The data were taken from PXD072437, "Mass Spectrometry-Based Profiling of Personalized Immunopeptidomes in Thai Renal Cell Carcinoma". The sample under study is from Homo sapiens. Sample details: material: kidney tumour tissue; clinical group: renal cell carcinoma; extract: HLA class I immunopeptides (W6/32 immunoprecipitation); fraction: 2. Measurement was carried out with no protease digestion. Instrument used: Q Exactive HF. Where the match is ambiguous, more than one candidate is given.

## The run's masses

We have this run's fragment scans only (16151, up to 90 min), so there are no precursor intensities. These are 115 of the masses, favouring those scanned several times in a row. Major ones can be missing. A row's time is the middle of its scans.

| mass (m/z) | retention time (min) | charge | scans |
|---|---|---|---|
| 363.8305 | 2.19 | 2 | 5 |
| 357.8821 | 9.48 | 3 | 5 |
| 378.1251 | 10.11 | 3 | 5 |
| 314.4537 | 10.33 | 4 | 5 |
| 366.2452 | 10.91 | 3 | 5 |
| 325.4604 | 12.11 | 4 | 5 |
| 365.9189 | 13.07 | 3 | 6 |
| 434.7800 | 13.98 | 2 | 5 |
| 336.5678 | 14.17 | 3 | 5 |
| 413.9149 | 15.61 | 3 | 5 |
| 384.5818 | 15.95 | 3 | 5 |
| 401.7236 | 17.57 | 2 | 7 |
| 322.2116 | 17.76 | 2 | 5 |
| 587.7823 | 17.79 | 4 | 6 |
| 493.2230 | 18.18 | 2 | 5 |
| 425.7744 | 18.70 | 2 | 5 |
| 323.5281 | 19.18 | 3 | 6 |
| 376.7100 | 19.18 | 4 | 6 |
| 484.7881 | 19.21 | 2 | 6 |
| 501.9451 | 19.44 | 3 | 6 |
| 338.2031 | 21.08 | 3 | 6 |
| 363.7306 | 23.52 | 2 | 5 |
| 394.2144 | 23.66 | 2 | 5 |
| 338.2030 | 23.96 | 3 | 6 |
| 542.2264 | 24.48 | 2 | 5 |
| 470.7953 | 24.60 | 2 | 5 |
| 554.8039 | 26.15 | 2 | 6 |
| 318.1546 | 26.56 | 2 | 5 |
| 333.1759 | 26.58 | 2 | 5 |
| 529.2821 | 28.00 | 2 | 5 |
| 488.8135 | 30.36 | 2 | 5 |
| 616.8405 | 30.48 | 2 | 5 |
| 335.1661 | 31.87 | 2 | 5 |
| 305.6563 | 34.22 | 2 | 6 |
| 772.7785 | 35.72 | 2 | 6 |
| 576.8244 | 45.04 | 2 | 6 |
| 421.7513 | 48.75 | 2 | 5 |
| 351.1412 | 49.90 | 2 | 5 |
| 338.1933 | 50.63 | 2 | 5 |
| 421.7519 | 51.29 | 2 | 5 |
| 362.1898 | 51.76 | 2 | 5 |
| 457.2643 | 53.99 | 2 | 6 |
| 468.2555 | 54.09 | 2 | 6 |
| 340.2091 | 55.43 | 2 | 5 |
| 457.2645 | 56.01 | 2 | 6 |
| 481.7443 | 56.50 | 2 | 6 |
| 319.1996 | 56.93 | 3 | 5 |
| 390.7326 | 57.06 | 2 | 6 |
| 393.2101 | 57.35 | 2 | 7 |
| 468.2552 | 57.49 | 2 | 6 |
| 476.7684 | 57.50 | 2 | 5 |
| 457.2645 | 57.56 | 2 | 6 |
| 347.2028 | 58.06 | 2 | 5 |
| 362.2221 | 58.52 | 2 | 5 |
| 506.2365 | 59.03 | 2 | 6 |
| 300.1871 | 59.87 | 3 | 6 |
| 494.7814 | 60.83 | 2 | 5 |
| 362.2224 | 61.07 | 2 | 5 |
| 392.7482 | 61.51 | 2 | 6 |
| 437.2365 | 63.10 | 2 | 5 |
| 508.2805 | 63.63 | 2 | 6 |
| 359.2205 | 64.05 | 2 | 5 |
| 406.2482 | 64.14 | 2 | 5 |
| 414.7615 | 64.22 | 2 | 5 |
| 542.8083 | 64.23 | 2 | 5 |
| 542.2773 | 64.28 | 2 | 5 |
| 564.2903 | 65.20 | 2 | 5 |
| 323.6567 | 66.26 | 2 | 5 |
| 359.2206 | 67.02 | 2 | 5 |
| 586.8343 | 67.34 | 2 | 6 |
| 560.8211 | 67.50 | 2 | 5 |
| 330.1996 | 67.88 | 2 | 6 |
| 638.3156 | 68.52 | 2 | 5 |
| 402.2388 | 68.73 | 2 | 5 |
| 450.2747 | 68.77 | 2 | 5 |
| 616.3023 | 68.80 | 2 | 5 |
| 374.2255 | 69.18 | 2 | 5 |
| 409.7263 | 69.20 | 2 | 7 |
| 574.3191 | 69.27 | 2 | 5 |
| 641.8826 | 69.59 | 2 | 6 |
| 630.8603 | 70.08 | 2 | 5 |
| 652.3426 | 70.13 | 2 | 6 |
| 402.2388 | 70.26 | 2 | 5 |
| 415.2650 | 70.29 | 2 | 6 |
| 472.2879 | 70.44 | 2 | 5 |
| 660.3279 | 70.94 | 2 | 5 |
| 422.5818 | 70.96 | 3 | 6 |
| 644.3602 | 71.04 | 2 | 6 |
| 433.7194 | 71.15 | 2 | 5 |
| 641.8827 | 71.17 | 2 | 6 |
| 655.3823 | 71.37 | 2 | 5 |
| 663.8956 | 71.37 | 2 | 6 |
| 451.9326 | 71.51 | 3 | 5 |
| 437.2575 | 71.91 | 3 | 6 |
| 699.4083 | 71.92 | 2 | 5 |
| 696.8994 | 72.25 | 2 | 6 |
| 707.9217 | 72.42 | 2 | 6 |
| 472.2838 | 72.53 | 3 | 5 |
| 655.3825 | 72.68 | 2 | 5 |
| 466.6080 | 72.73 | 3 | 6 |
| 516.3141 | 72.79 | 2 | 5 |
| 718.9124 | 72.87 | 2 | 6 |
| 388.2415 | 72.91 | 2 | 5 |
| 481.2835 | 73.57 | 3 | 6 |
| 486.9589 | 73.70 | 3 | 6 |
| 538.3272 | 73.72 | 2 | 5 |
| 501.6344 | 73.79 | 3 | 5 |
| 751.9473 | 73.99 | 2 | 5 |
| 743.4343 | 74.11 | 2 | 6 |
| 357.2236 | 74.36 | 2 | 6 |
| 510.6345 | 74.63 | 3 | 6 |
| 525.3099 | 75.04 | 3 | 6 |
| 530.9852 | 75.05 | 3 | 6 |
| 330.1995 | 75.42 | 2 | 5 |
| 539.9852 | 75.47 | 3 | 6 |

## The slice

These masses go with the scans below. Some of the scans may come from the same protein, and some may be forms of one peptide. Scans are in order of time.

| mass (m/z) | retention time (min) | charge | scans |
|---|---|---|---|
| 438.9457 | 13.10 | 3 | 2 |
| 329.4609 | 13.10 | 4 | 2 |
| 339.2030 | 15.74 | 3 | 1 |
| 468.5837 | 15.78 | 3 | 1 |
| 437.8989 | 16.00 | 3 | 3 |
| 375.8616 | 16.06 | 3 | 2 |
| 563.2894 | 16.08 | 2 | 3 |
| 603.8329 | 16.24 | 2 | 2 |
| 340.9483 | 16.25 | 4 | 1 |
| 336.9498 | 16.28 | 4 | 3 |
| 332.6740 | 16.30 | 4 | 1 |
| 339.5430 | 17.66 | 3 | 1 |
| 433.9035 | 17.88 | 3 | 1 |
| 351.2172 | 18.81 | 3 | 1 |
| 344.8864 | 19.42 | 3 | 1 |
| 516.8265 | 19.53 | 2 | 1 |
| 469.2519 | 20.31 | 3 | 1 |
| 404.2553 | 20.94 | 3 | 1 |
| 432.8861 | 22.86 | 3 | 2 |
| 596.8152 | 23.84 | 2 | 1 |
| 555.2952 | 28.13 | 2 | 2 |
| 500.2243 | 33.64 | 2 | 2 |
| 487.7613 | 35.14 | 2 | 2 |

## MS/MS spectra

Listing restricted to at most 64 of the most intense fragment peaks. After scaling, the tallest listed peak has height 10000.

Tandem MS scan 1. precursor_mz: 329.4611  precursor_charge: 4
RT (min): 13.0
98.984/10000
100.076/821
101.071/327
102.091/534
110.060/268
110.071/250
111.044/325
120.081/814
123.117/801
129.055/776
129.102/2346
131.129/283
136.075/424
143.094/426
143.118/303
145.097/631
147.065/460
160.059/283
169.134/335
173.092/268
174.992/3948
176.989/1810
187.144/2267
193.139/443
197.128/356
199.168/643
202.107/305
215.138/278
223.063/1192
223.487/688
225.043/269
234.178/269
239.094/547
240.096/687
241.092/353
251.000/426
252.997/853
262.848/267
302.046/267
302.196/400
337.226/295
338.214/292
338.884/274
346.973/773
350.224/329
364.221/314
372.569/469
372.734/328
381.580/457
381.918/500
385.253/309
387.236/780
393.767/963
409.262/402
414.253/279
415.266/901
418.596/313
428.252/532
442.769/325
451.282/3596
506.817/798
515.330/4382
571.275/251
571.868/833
Assignment: ATLKDITRRLK, probability 99%
From: ATP synthase F(1) complex subunit gamma, mitochondrial (ATP5F1C, P36542)
Peak assignments:
129.102  y1-H2O
145.097  a2
173.092  b2
262.848  y6+++
337.226  y5++
381.580  y9+++
381.918  y9+++ isotope
385.253  y6-NH3++
393.767  y6++
415.266  y10+++
442.769  y7-NH3++
451.282  y7++
506.817  y8-NH3++
515.330  y8++
571.868  y9++

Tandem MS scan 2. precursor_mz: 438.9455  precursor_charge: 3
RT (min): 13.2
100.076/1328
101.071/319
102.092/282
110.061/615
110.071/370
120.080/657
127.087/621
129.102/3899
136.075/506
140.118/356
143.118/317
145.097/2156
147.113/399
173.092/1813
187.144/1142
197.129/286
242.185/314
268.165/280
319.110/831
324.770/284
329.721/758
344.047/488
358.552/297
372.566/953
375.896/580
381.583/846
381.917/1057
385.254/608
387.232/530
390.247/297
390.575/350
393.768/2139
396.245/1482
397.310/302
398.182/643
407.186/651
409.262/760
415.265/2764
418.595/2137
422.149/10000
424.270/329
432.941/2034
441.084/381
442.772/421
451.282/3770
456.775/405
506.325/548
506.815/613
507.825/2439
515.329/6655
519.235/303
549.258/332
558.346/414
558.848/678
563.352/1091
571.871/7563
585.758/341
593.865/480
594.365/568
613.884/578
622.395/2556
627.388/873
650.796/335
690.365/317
The same neutral mass as scan 1, at another charge and at about the same time. The peaks in common include scan 1's b2, y6++, y7++, y8++, y9++, y9+++ and y10+++.
Assignment: ATLKDITRRLK, probability 99%
From: ATP synthase F(1) complex subunit gamma, mitochondrial (ATP5F1C, P36542)
Peak assignments:
129.102  y1-H2O
145.097  a2
147.113  y1
173.092  b2
242.185  y2-H2O
268.165  b3-H2O
381.583  y9+++
381.917  y9+++ isotope
385.254  y6-NH3++
393.768  y6++
415.265  y10+++
432.941  precursor-H2O+++
442.772  y7-NH3++
451.282  y7++
506.325  y8-H2O++
506.815  y8-NH3++
515.329  y8++
563.352  y9-NH3++
571.871  y9++
613.884  y10-NH3++
622.395  y10++

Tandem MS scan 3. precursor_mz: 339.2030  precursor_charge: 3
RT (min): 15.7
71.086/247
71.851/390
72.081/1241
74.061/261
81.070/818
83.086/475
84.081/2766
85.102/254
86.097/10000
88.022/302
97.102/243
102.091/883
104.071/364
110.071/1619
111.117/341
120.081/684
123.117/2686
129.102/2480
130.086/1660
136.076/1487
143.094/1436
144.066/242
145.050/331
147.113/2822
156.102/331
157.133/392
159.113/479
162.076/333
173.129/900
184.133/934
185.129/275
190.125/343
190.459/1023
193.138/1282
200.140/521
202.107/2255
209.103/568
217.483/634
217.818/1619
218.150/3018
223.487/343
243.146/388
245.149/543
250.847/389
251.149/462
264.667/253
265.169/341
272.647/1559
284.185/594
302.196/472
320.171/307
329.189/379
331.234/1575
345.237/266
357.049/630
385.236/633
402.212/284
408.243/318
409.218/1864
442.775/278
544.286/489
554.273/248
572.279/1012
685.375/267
Assignment: SLHAYIIAK, probability 99%
From: Receptor-type tyrosine-protein phosphatase C (PTPRC, P08575)
Peak assignments:
74.061  y1++
84.081  Imm-K-NH3
86.097  Imm-L/I
110.071  Imm-H
129.102  y1-H2O
130.086  y1-NH3
136.076  Imm-Y
147.113  y1
157.133  IA-CO internal
173.129  a2
185.129  IA internal
200.140  y2-H2O
209.103  HA internal
218.150  y2
251.149  LH internal
320.171  b3-H2O
331.234  y3
408.243  y7++
409.218  b4
544.286  a5
554.273  b5-H2O
572.279  b5
685.375  b6

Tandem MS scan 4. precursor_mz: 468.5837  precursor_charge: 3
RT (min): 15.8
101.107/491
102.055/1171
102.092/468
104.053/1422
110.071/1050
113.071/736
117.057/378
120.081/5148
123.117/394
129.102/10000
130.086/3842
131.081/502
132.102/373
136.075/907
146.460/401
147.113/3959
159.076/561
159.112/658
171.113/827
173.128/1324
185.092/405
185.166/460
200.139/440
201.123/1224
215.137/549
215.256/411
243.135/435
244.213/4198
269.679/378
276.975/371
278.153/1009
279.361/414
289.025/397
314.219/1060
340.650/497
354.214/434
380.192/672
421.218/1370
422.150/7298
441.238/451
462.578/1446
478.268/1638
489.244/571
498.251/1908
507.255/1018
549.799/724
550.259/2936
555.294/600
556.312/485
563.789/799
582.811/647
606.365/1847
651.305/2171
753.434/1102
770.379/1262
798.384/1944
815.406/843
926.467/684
Assignment: RTYETFKSIMK, probability 99%
From: Transcription factor p65 (RELA, Q04206)
Peak assignments:
101.107  Imm-K
102.055  Imm-E
104.053  Imm-M
120.081  Imm-F
129.102  y1-H2O
130.086  y1-NH3
136.075  Imm-Y
147.113  y1
173.128  SI-CO internal
201.123  SI internal
278.153  y2
421.218  b3
462.578  precursor-H2O+++
478.268  y4
498.251  b8-H2O++
507.255  b8++
550.259  b4
555.294  b9-NH3++
563.789  b9++
606.365  y5
651.305  b5
753.434  y6
770.379  a6
798.384  b6
926.467  b7

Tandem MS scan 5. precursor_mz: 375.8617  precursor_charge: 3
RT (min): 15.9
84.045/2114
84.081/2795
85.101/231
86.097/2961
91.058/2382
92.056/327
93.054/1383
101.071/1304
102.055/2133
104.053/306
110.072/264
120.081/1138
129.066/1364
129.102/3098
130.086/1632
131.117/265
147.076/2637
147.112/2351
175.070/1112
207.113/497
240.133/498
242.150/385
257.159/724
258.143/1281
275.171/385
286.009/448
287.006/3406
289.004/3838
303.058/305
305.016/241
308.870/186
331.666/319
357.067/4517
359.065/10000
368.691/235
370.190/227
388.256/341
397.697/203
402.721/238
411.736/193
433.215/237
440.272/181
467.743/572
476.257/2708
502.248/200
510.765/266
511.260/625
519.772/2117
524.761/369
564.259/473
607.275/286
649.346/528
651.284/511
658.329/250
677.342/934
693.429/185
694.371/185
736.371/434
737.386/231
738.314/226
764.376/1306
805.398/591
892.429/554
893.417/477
Assignment: SSFREMLQK, probability 99%
From: Protein S100-A16 (S100A16, Q96FQ6)
Peak assignments:
84.045  Imm-E-H2O
84.081  Imm-K-NH3
86.097  Imm-L/I
101.071  Imm-Q
102.055  Imm-E
104.053  Imm-M
120.081  Imm-F
129.102  y1-H2O
130.086  y1-NH3
147.076  a2
147.112  y1
175.070  b2
257.159  y2-H2O
258.143  y2-NH3
275.171  y2
370.190  precursor-NH3+++
388.256  y3
402.721  y6++
433.215  FRE internal
467.743  y7-NH3++
476.257  y7++
510.765  y8-H2O++
511.260  y8-NH3++
519.772  y8++
564.259  FREM internal
607.275  b5
738.314  b6

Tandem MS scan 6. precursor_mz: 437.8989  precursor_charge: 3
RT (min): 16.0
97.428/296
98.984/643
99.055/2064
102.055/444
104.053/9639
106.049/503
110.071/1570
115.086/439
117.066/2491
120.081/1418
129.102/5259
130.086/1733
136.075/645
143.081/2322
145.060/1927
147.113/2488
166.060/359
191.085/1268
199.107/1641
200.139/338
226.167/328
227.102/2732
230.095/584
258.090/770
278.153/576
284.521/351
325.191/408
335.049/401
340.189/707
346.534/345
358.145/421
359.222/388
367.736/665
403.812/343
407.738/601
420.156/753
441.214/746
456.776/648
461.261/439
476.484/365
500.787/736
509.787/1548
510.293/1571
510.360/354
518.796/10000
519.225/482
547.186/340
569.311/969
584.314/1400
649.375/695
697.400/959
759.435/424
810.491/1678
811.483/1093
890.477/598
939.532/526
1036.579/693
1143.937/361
Assignment: GSMPELKKYMK, probability 99%
From: Leucine--tRNA ligase, cytoplasmic (LARS1, Q9P2J5)
Peak assignments:
102.055  Imm-E
104.053  Imm-M
117.066  a2
129.102  y1-H2O
130.086  y1-NH3
136.075  Imm-Y
145.060  b2
147.113  y1
199.107  PE-CO internal
227.102  PE internal
258.090  b3-H2O
278.153  y2
340.189  PEL internal
358.145  MPE internal
441.214  y3
461.261  y7-H2O++
509.787  y8-H2O++
518.796  y8++
569.311  y4
584.314  y9++
697.400  y5
759.435  PELKKY internal
810.491  y6
939.532  y7
1036.579  y8

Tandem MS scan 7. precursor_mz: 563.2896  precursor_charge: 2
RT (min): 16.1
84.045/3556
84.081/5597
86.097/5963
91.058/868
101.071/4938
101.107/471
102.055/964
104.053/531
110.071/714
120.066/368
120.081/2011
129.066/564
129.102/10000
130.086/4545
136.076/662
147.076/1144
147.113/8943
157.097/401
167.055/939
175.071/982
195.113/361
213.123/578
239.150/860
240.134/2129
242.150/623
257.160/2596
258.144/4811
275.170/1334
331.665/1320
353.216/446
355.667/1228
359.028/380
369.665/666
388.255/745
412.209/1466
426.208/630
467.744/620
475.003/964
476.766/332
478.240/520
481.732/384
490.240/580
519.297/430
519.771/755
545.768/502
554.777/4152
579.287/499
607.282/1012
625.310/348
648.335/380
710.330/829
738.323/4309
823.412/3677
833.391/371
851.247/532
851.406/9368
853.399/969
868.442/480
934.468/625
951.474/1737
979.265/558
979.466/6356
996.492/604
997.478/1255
The same neutral mass as scan 5, in a different charge state and at about the same time. The peaks in common include that scan's b2, b5, b6, y1, y2, y3 and y8++.
Assignment: SSFREMLQK, probability 99%
From: Protein S100-A16 (S100A16, Q96FQ6)
Peak assignments:
84.045  Imm-E-H2O
84.081  Imm-K-NH3
86.097  Imm-L/I
101.071  Imm-Q
101.107  Imm-K
102.055  Imm-E
104.053  Imm-M
120.081  Imm-F
129.102  y1-H2O
130.086  y1-NH3
147.076  a2
147.113  y1
175.071  b2
242.150  LQ internal
257.160  y2-H2O
258.144  y2-NH3
275.170  y2
369.665  b6++
388.255  y3
426.208  b7++
467.744  y7-NH3++
478.240  b4
490.240  b8++
519.297  y4
519.771  y8++
554.777  precursor-NH3++
579.287  a5
607.282  b5
648.335  y5
710.330  a6
738.323  b6
823.412  a7
833.391  b7-H2O
851.406  b7
951.474  a8
979.466  b8

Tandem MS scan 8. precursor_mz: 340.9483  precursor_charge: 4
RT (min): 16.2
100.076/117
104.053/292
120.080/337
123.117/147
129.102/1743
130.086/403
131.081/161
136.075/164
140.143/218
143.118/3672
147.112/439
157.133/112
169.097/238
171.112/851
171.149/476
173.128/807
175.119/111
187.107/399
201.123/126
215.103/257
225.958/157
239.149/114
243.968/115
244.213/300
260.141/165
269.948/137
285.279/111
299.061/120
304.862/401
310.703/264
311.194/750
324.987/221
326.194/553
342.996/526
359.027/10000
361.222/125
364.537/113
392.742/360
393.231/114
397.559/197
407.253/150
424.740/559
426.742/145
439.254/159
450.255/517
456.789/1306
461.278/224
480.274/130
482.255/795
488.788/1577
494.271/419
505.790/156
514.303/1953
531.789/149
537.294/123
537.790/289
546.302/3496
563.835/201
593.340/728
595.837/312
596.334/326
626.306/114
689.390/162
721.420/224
Assignment: AVVDVRIGM(+15.99)TRK, probability 90%
From: Nucleolin (NCL, P19338)
Peak assignments:
104.053  Imm-M
129.102  y1-H2O
130.086  y1-NH3
143.118  a2
147.112  y1
171.112  b2
326.194  y8+++
364.537  y9+++
397.559  y10+++
407.253  y7-CH4SO++
439.254  y7++
456.789  y8-CH4SO++
480.274  y8-NH3++
488.788  y8++
514.303  y9-CH4SO++
537.294  y9-H2O++
537.790  y9-NH3++
546.302  y9++
563.835  y10-CH4SO++
595.837  y10++
596.334  y10++ isotope

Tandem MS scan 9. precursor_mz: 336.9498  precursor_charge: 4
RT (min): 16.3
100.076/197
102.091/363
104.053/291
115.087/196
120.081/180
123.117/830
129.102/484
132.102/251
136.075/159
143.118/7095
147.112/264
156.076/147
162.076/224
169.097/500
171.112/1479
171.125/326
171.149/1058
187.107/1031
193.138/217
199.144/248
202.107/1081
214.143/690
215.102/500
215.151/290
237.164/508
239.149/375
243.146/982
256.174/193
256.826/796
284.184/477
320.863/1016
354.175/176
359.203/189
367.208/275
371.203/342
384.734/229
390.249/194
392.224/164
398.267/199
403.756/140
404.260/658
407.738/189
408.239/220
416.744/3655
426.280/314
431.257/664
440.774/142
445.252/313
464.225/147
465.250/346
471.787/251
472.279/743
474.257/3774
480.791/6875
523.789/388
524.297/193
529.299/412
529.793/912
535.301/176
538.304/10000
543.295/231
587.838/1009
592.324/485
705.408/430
Compared with scan 8, the neutral mass is about 15.99 Da lighter. Shared peaks include scan 8's b2 and y1. Moved by the same mass, divided by the ion's charge: that scan's y7++ to 431.257, y8++ to 480.791, y8+++ to 320.863, y9++ to 538.304, y9+++ to 359.203.
Assignment: AVVDVRIGMTRK, probability 99%
From: Nucleolin (NCL, P19338)
Peak assignments:
104.053  Imm-M
129.102  y1-H2O
143.118  a2
147.112  y1
171.112  b2
171.149  VV-CO internal
187.107  VD-CO internal
199.144  VV internal
215.102  VD internal
256.174  VR internal
320.863  y8+++
359.203  y9+++
371.203  DVR internal
392.224  y10+++
404.260  y3
426.280  VRIG internal
431.257  y7++
471.787  y8-H2O++
472.279  y8-NH3++
480.791  y8++
529.299  y9-H2O++
529.793  y9-NH3++
535.301  y4
538.304  y9++
587.838  y10++
592.324  y5
705.408  y6

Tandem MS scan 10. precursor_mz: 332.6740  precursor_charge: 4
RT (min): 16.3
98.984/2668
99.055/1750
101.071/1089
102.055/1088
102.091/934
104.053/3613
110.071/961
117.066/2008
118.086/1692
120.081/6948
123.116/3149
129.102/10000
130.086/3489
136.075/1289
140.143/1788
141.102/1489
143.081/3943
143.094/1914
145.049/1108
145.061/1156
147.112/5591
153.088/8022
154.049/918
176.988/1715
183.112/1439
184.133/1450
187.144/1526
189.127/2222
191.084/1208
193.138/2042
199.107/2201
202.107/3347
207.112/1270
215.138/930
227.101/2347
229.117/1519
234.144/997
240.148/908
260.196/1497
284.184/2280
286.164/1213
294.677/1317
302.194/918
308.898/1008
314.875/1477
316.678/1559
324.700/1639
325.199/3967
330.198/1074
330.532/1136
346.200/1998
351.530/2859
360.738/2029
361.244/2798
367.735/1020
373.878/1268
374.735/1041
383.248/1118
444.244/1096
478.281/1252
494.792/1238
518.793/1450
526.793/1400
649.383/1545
Relative to scan 6, the neutral mass is about 15.99 Da heavier. The peaks in common include scan 6's b2 and y1. Moved by the same mass, divided by the ion's charge: that scan's y8++ to 526.793.
Assignment: GSMPELKKYM(+15.99)K, probability 60% or GSM(+15.99)PELKKYMK, probability 25%
Same sequence; the site is what is uncertain.
From: Leucine--tRNA ligase, cytoplasmic (LARS1, Q9P2J5)
Peak assignments for the first candidate:
102.055  Imm-E
104.053  Imm-M
117.066  a2
129.102  y1-H2O
130.086  y1-NH3
136.075  Imm-Y
145.061  b2
147.112  y1
351.530  y8+++
494.792  y8-CH4SO++
526.793  y8++

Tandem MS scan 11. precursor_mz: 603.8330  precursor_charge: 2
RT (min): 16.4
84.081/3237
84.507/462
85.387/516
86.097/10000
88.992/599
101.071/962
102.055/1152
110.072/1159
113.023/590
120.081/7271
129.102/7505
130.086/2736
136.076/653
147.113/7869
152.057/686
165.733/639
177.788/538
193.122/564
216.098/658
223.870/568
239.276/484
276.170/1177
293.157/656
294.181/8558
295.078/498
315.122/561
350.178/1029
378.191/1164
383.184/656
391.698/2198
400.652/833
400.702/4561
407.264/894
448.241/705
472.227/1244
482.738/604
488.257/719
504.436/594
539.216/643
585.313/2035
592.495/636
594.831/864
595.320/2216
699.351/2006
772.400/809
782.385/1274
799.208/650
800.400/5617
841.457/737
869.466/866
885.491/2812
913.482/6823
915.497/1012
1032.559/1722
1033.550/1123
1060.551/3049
Assignment: RSNNINTLFK, probability 98%
From: BBSome complex member BBS2 (BBS2, Q9BXC9)
Peak assignments:
84.081  Imm-K-NH3
86.097  Imm-L/I
120.081  Imm-F
129.102  y1-H2O
130.086  y1-NH3
147.113  y1
216.098  NT internal
276.170  y2-H2O
293.157  b5++
294.181  y2
350.178  b6++
391.698  b7-H2O++
400.702  b7++
407.264  y3
448.241  b8-H2O++
472.227  b4
585.313  b5
594.831  precursor-H2O++
595.320  precursor-NH3++
699.351  b6
772.400  a7
782.385  b7-H2O
800.400  b7
885.491  a8
913.482  b8
1032.559  a9
1060.551  b9

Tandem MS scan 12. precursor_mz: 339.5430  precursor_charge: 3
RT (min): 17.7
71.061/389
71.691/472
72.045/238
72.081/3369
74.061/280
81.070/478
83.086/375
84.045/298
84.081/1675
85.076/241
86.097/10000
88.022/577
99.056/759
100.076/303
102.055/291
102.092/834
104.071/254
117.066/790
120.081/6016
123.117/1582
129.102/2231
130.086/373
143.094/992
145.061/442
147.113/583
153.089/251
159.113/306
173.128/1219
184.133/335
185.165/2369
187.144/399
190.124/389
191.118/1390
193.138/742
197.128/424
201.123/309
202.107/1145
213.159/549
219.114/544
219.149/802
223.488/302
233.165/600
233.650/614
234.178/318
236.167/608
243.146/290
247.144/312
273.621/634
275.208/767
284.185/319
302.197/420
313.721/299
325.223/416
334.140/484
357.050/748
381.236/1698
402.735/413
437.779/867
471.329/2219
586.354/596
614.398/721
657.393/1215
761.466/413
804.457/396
Assignment: IVFADPVKK, probability 99%
From: Purine nucleoside phosphorylase LACC1 (LACC1, Q8IV20)
Peak assignments:
72.081  Imm-V
74.061  y1++
84.081  Imm-K-NH3
86.097  Imm-L/I
120.081  Imm-F
129.102  y1-H2O
130.086  y1-NH3
147.113  y1
185.165  a2
191.118  FA-CO internal
197.128  PV internal
213.159  b2
219.114  FA internal
219.149  VF-CO internal
236.167  y4++
247.144  VF internal
275.208  y2
325.223  PVK internal
334.140  FAD internal
402.735  y7++
471.329  y4
586.354  y5
657.393  y6
804.457  y7

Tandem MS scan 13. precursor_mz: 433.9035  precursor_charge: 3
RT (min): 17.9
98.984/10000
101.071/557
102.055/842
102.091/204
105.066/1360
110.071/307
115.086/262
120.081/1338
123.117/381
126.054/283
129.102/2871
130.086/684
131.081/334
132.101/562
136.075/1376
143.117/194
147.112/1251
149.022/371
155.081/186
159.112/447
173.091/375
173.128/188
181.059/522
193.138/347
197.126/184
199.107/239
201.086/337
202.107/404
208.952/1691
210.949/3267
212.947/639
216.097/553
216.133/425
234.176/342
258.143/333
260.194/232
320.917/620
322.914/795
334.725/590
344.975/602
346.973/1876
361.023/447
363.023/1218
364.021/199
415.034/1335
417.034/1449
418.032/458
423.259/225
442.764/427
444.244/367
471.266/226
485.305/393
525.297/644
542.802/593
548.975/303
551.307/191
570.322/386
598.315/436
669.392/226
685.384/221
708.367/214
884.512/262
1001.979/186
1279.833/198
Assignment: SQAESKVFYLK, probability 99%
From: 14-3-3 protein zeta/delta (YWHAZ, P63104)
Peak assignments:
101.071  Imm-Q
102.055  Imm-E
120.081  Imm-F
129.102  y1-H2O
130.086  y1-NH3
136.075  Imm-Y
147.112  y1
216.097  b2
260.194  y2
423.259  y3
442.764  y7++
542.802  y9++
570.322  y4
598.315  y10-NH3++
669.392  y5
884.512  y7

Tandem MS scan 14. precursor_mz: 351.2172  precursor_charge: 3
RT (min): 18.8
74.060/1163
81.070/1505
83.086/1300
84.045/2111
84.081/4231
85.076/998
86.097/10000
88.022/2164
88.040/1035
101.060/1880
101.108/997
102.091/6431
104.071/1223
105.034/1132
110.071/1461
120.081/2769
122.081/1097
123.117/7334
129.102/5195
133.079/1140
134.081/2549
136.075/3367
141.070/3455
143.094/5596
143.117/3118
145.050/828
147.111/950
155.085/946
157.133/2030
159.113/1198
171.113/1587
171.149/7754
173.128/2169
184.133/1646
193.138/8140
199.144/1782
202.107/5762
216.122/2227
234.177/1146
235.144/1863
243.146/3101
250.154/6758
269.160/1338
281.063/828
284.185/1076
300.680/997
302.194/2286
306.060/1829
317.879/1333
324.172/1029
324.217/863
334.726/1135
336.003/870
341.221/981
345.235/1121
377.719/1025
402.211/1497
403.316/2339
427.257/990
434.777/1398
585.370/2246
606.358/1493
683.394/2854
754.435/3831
Assignment: VVVAWRPPK, probability 90%
From: Leucine-rich repeat LGI family member 4 (LGI4, Q8N135)
Peak assignments:
74.060  y1++
84.081  Imm-K-NH3
101.108  Imm-K
129.102  y1-H2O
147.111  y1
171.113  y3++
171.149  a2
199.144  b2
341.221  y3
377.719  y6++
427.257  y7++
683.394  y5
754.435  y6

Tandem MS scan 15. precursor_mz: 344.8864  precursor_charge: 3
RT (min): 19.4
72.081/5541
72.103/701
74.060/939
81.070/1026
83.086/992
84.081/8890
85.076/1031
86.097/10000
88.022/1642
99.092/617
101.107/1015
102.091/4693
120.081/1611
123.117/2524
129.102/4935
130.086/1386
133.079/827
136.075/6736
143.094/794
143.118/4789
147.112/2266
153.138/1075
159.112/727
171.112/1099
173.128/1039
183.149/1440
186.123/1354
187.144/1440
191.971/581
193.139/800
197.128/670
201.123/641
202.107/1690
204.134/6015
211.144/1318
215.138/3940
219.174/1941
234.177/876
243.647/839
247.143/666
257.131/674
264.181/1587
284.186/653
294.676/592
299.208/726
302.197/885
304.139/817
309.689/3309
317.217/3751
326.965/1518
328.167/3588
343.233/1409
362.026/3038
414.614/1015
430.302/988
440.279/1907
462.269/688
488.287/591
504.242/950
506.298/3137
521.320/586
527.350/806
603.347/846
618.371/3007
Assignment: KTLYPIIGK, probability 99%
From: ATP-binding cassette sub-family D member 2 (ABCD2, Q9UBJ2)
Peak assignments:
74.060  y1++
84.081  Imm-K-NH3
86.097  Imm-L/I
101.107  a1
129.102  y1-H2O
130.086  y1-NH3
136.075  Imm-Y
147.112  y1
159.112  y3++
186.123  y2-H2O
204.134  y2
264.181  y5++
299.208  y3-H2O
317.217  y3
343.233  b3
430.302  y4
488.287  b4-H2O
506.298  b4
527.350  y5
603.347  b5

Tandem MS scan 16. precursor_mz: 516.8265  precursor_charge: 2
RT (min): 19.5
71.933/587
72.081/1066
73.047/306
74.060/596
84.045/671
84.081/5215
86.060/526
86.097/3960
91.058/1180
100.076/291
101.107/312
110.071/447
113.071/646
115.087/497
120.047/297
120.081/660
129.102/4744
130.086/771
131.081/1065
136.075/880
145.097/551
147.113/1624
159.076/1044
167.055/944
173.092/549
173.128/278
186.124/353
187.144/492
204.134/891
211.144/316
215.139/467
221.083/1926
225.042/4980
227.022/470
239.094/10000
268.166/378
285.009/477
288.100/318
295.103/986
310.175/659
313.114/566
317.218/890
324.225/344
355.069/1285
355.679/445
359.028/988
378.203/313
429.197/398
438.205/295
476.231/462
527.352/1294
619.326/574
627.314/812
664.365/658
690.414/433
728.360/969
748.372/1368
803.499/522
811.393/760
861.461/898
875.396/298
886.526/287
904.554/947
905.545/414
Same neutral mass as scan 15, in a different charge state and at about the same time. Shared peaks include that scan's y1, y2, y3 and y5.
Assignment: KTLYPIIGK, probability 99%
From: ATP-binding cassette sub-family D member 2 (ABCD2, Q9UBJ2)
Peak assignments:
74.060  Imm-T
84.081  Imm-K-NH3
86.097  Imm-L/I
101.107  a1
129.102  y1-H2O
130.086  y1-NH3
136.075  Imm-Y
147.113  y1
186.124  y2-H2O
204.134  y2
317.218  y3
527.352  y5
690.414  y6
803.499  y7
886.526  b8
904.554  y8

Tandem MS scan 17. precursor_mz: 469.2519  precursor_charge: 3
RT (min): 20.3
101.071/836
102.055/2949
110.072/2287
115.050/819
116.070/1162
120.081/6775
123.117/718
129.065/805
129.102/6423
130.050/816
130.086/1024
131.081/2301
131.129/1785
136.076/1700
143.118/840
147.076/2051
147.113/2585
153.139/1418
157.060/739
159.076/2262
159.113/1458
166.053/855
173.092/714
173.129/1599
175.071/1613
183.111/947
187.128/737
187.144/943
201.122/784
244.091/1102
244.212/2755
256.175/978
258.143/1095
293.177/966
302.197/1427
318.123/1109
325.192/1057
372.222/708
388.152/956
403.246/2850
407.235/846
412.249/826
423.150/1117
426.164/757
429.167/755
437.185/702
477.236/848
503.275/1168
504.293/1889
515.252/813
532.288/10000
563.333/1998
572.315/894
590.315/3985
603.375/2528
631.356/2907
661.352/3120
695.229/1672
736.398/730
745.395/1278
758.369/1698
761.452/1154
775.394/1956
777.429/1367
Assignment: RVFEVNASNLEK, probability 99%
From: Leucine--tRNA ligase, cytoplasmic (LARS1, Q9P2J5)
Peak assignments:
102.055  Imm-E
120.081  b2-NH3++
129.102  y1-H2O
130.086  y1-NH3
147.113  y1
256.175  b2
258.143  y2-H2O
403.246  b3
504.293  a4
532.288  b4
590.315  y5
631.356  b5
661.352  y6
745.395  b6
758.369  y7-NH3
775.394  y7

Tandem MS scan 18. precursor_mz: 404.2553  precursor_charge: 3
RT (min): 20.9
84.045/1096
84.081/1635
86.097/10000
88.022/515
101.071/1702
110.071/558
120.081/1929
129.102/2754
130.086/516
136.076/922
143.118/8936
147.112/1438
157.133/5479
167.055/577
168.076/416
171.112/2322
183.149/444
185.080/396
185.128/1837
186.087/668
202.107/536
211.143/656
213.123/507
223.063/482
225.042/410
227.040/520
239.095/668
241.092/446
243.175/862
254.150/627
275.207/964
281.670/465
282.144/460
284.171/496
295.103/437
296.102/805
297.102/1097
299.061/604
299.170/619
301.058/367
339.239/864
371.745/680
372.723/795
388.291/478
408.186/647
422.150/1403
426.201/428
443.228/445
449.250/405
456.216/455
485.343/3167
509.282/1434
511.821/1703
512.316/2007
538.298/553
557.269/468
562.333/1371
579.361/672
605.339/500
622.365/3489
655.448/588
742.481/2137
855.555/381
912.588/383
Assignment: AVQGISGLPLKK, probability 99%
From: Pre-rRNA-processing protein TSR1 homolog (TSR1, Q2NL82)
Peak assignments:
84.045  Imm-Q-NH3
84.081  Imm-K-NH3
86.097  Imm-L/I
101.071  Imm-Q
129.102  y1-H2O
130.086  y1-NH3
143.118  a2
147.112  y1
171.112  b2
183.149  LP-CO internal
186.087  QG internal
211.143  LP internal
243.175  y4++
275.207  y2
282.144  b3-NH3
299.170  b3
339.239  PLK internal
371.745  y7++
388.291  y3
485.343  y4
511.821  y10-H2O++
512.316  y10-NH3++
538.298  b6-H2O
655.448  y6
742.481  y7
912.588  y9

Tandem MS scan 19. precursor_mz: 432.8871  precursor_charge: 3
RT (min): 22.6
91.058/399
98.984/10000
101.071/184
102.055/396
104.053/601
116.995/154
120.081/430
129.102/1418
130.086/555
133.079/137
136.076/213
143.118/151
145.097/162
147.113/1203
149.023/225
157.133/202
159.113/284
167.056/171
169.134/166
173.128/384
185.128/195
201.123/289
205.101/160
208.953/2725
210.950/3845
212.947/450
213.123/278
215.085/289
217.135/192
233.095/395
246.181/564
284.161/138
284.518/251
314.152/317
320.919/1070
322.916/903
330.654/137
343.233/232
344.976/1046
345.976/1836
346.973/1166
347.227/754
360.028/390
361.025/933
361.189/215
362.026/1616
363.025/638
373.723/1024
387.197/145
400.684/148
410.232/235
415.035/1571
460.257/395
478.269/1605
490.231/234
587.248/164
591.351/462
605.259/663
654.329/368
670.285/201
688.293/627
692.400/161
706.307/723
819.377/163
Assignment: KTMEDTLMTVK, probability 90%
From: Arfaptin-2 (ARFIP2, P53365)
Peak assignments:
102.055  Imm-E
104.053  Imm-M
129.102  y1-H2O
130.086  y1-NH3
147.113  y1
213.123  b2-NH3
246.181  y2
347.227  y3
361.189  b3
460.257  y4-H2O
478.269  y4
490.231  b4
587.248  b5-H2O
591.351  y5
605.259  b5
688.293  b6-H2O
692.400  y6
706.307  b6

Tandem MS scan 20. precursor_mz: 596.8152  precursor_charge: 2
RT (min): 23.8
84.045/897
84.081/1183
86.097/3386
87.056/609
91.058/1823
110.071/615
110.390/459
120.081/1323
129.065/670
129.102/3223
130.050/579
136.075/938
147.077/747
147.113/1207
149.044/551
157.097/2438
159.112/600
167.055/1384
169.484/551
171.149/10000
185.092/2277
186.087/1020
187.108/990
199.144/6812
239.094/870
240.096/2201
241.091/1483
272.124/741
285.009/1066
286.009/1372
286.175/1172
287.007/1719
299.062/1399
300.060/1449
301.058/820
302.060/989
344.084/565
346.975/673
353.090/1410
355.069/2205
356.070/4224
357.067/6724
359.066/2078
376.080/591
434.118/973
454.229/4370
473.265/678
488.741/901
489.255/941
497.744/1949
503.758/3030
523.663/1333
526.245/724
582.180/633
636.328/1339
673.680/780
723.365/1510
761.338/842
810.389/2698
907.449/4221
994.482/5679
Assignment: VVSPSSFENVK, probability 99%
From: Cell division control protein 42 homolog (CDC42, P60953)
Peak assignments:
84.045  Imm-E-H2O
84.081  Imm-K-NH3
87.056  Imm-N
120.081  Imm-F
129.102  y1-H2O
147.113  y1
171.149  a2
199.144  b2
272.124  SPS internal
286.175  b3
454.229  y8++
488.741  y9-H2O++
497.744  y9++
636.328  y5
723.365  y6
810.389  y7
907.449  y8
994.482  y9

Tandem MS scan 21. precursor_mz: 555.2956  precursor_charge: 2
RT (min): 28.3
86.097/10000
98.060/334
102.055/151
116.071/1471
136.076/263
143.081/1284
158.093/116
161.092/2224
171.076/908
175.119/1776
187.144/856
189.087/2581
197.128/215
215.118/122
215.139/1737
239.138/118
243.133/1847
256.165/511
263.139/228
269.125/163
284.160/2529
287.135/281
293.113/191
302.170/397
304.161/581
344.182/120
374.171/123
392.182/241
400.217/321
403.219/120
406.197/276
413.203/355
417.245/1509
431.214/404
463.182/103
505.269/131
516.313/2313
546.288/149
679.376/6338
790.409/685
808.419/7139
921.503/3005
Assignment: STLTIYNANI, probability 98%
From: Neural cell adhesion molecule 1 (NCAM1, P13591)
Peak assignments:
86.097  Imm-L/I
136.076  Imm-Y
161.092  a2
171.076  b2-H2O
187.144  TL-CO internal
189.087  b2
197.128  TL-H2O internal
215.139  TL internal
284.160  b3-H2O
302.170  b3
403.219  b4
546.288  precursor-H2O++
790.409  y7-H2O
808.419  y7
921.503  y8

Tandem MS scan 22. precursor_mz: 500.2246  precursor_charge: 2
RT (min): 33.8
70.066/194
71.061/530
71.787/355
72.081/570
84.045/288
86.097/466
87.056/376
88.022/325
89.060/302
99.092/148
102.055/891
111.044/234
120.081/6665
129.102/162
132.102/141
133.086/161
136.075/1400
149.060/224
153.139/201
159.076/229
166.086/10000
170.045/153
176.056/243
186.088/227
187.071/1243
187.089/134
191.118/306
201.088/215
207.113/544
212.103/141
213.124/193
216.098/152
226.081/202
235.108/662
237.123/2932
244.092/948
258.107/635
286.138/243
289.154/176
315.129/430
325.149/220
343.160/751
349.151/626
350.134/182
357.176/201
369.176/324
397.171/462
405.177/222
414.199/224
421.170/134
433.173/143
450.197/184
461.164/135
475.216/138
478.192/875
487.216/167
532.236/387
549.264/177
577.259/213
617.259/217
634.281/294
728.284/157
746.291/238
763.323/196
Assignment: YANEVGEAF, probability 99%
From: Mitochondrial fission process protein 1 (MTFP1, Q9UDX5)
Peak assignments:
72.081  Imm-V
84.045  Imm-E-H2O
87.056  Imm-N
102.055  Imm-E
120.081  Imm-F
136.075  Imm-Y
159.076  GE-CO internal
166.086  y1
186.088  AN internal
187.071  GE internal
201.088  EA internal
207.113  a2
216.098  NE-CO internal
226.081  NE-H2O internal
235.108  b2
237.123  y2
244.092  NE internal
258.107  GEA internal
286.138  EVG internal
315.129  ANE internal
325.149  NEV-H2O internal
343.160  NEV internal
349.151  b3
357.176  VGEA internal
405.177  y4-H2O
414.199  ANEV internal
450.197  a4
461.164  b4-NH3
478.192  b4
549.264  a5
577.259  b5
617.259  b6-NH3
634.281  b6
746.291  b7-NH3
763.323  b7

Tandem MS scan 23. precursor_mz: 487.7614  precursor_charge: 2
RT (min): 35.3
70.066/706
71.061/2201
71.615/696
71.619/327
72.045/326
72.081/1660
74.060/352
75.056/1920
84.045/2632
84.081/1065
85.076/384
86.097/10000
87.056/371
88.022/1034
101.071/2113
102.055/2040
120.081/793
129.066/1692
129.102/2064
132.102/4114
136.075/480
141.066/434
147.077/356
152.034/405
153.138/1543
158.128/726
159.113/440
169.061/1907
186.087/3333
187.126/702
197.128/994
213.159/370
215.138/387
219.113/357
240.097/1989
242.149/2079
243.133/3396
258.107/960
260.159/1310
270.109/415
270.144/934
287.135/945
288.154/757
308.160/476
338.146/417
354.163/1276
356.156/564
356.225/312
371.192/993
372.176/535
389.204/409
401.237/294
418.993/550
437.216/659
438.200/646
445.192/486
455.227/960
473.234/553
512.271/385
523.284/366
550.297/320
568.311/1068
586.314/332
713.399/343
Assignment: GQTSVIEQI, probability 99%
From: Nuclear factor NF-kappa-B p100 subunit (NFKB2, Q00653)
Peak assignments:
72.081  Imm-V
74.060  Imm-T
84.045  Imm-E-H2O
86.097  Imm-L/I
101.071  Imm-Q
102.055  Imm-E
132.102  y1
169.061  b2-NH3
186.087  b2
213.159  VI internal
240.097  EQ-H2O internal
242.149  y2-H2O
243.133  y2-NH3
258.107  EQ internal
260.159  y2
270.109  b3-NH3
270.144  TSV-H2O internal
287.135  b3
288.154  TSV internal
356.156  b4-H2O
371.192  y3-H2O
372.176  y3-NH3
389.204  y3
401.237  TSVI internal
455.227  b5-H2O
473.234  b5
568.311  b6-H2O
586.314  b6

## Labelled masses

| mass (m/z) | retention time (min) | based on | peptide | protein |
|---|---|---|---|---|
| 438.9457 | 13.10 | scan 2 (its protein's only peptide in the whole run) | ATLKDITRRLK | ATP5F1C (rests on one peptide) |
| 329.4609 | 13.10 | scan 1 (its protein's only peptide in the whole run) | ATLKDITRRLK | ATP5F1C (rests on one peptide) |
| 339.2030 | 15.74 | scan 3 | SLHAYIIAK | PTPRC |
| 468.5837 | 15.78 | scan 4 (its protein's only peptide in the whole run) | RTYETFKSIMK | RELA (rests on one peptide) |
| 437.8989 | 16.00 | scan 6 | GSMPELKKYMK | LARS1 |
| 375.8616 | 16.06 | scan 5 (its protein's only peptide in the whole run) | SSFREMLQK | S100A16 (rests on one peptide) |
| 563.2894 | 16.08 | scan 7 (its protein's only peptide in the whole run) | SSFREMLQK | S100A16 (rests on one peptide) |
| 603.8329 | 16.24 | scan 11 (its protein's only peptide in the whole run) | RSNNINTLFK | BBS2 (rests on one peptide) |
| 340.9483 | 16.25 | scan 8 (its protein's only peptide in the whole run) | AVVDVRIGM(+15.99)TRK | NCL (rests on one peptide) |
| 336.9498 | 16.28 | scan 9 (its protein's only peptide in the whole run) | AVVDVRIGMTRK | NCL (rests on one peptide) |
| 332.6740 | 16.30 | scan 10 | GSMPELKKYM(+15.99)K (site uncertain) | LARS1 |
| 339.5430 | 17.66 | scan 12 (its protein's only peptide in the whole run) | IVFADPVKK | LACC1 (rests on one peptide) |
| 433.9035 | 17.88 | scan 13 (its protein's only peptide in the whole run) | SQAESKVFYLK | YWHAZ (rests on one peptide) |
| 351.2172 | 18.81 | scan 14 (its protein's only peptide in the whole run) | VVVAWRPPK | LGI4 (rests on one peptide) |
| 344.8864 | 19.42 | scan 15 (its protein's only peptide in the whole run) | KTLYPIIGK | ABCD2 (rests on one peptide) |
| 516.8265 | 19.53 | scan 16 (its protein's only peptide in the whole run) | KTLYPIIGK | ABCD2 (rests on one peptide) |
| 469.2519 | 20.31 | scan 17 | RVFEVNASNLEK | LARS1 |
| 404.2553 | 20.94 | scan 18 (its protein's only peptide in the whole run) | AVQGISGLPLKK | TSR1 (rests on one peptide) |
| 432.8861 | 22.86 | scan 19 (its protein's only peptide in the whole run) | KTMEDTLMTVK | ARFIP2 (rests on one peptide) |
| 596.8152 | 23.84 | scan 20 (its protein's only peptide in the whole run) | VVSPSSFENVK | CDC42 (rests on one peptide) |
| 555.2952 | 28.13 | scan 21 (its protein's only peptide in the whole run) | STLTIYNANI | NCAM1 (rests on one peptide) |
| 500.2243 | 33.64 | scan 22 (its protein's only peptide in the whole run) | YANEVGEAF | MTFP1 (rests on one peptide) |
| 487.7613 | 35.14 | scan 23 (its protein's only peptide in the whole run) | GQTSVIEQI | NFKB2 (rests on one peptide) |

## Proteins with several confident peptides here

- Scans 6, 10 and 17: 2 peptides of Leucine--tRNA ligase, cytoplasmic (LARS1, Q9P2J5). These scans cover residues 28-39 and 977-987 of its 1176 residues.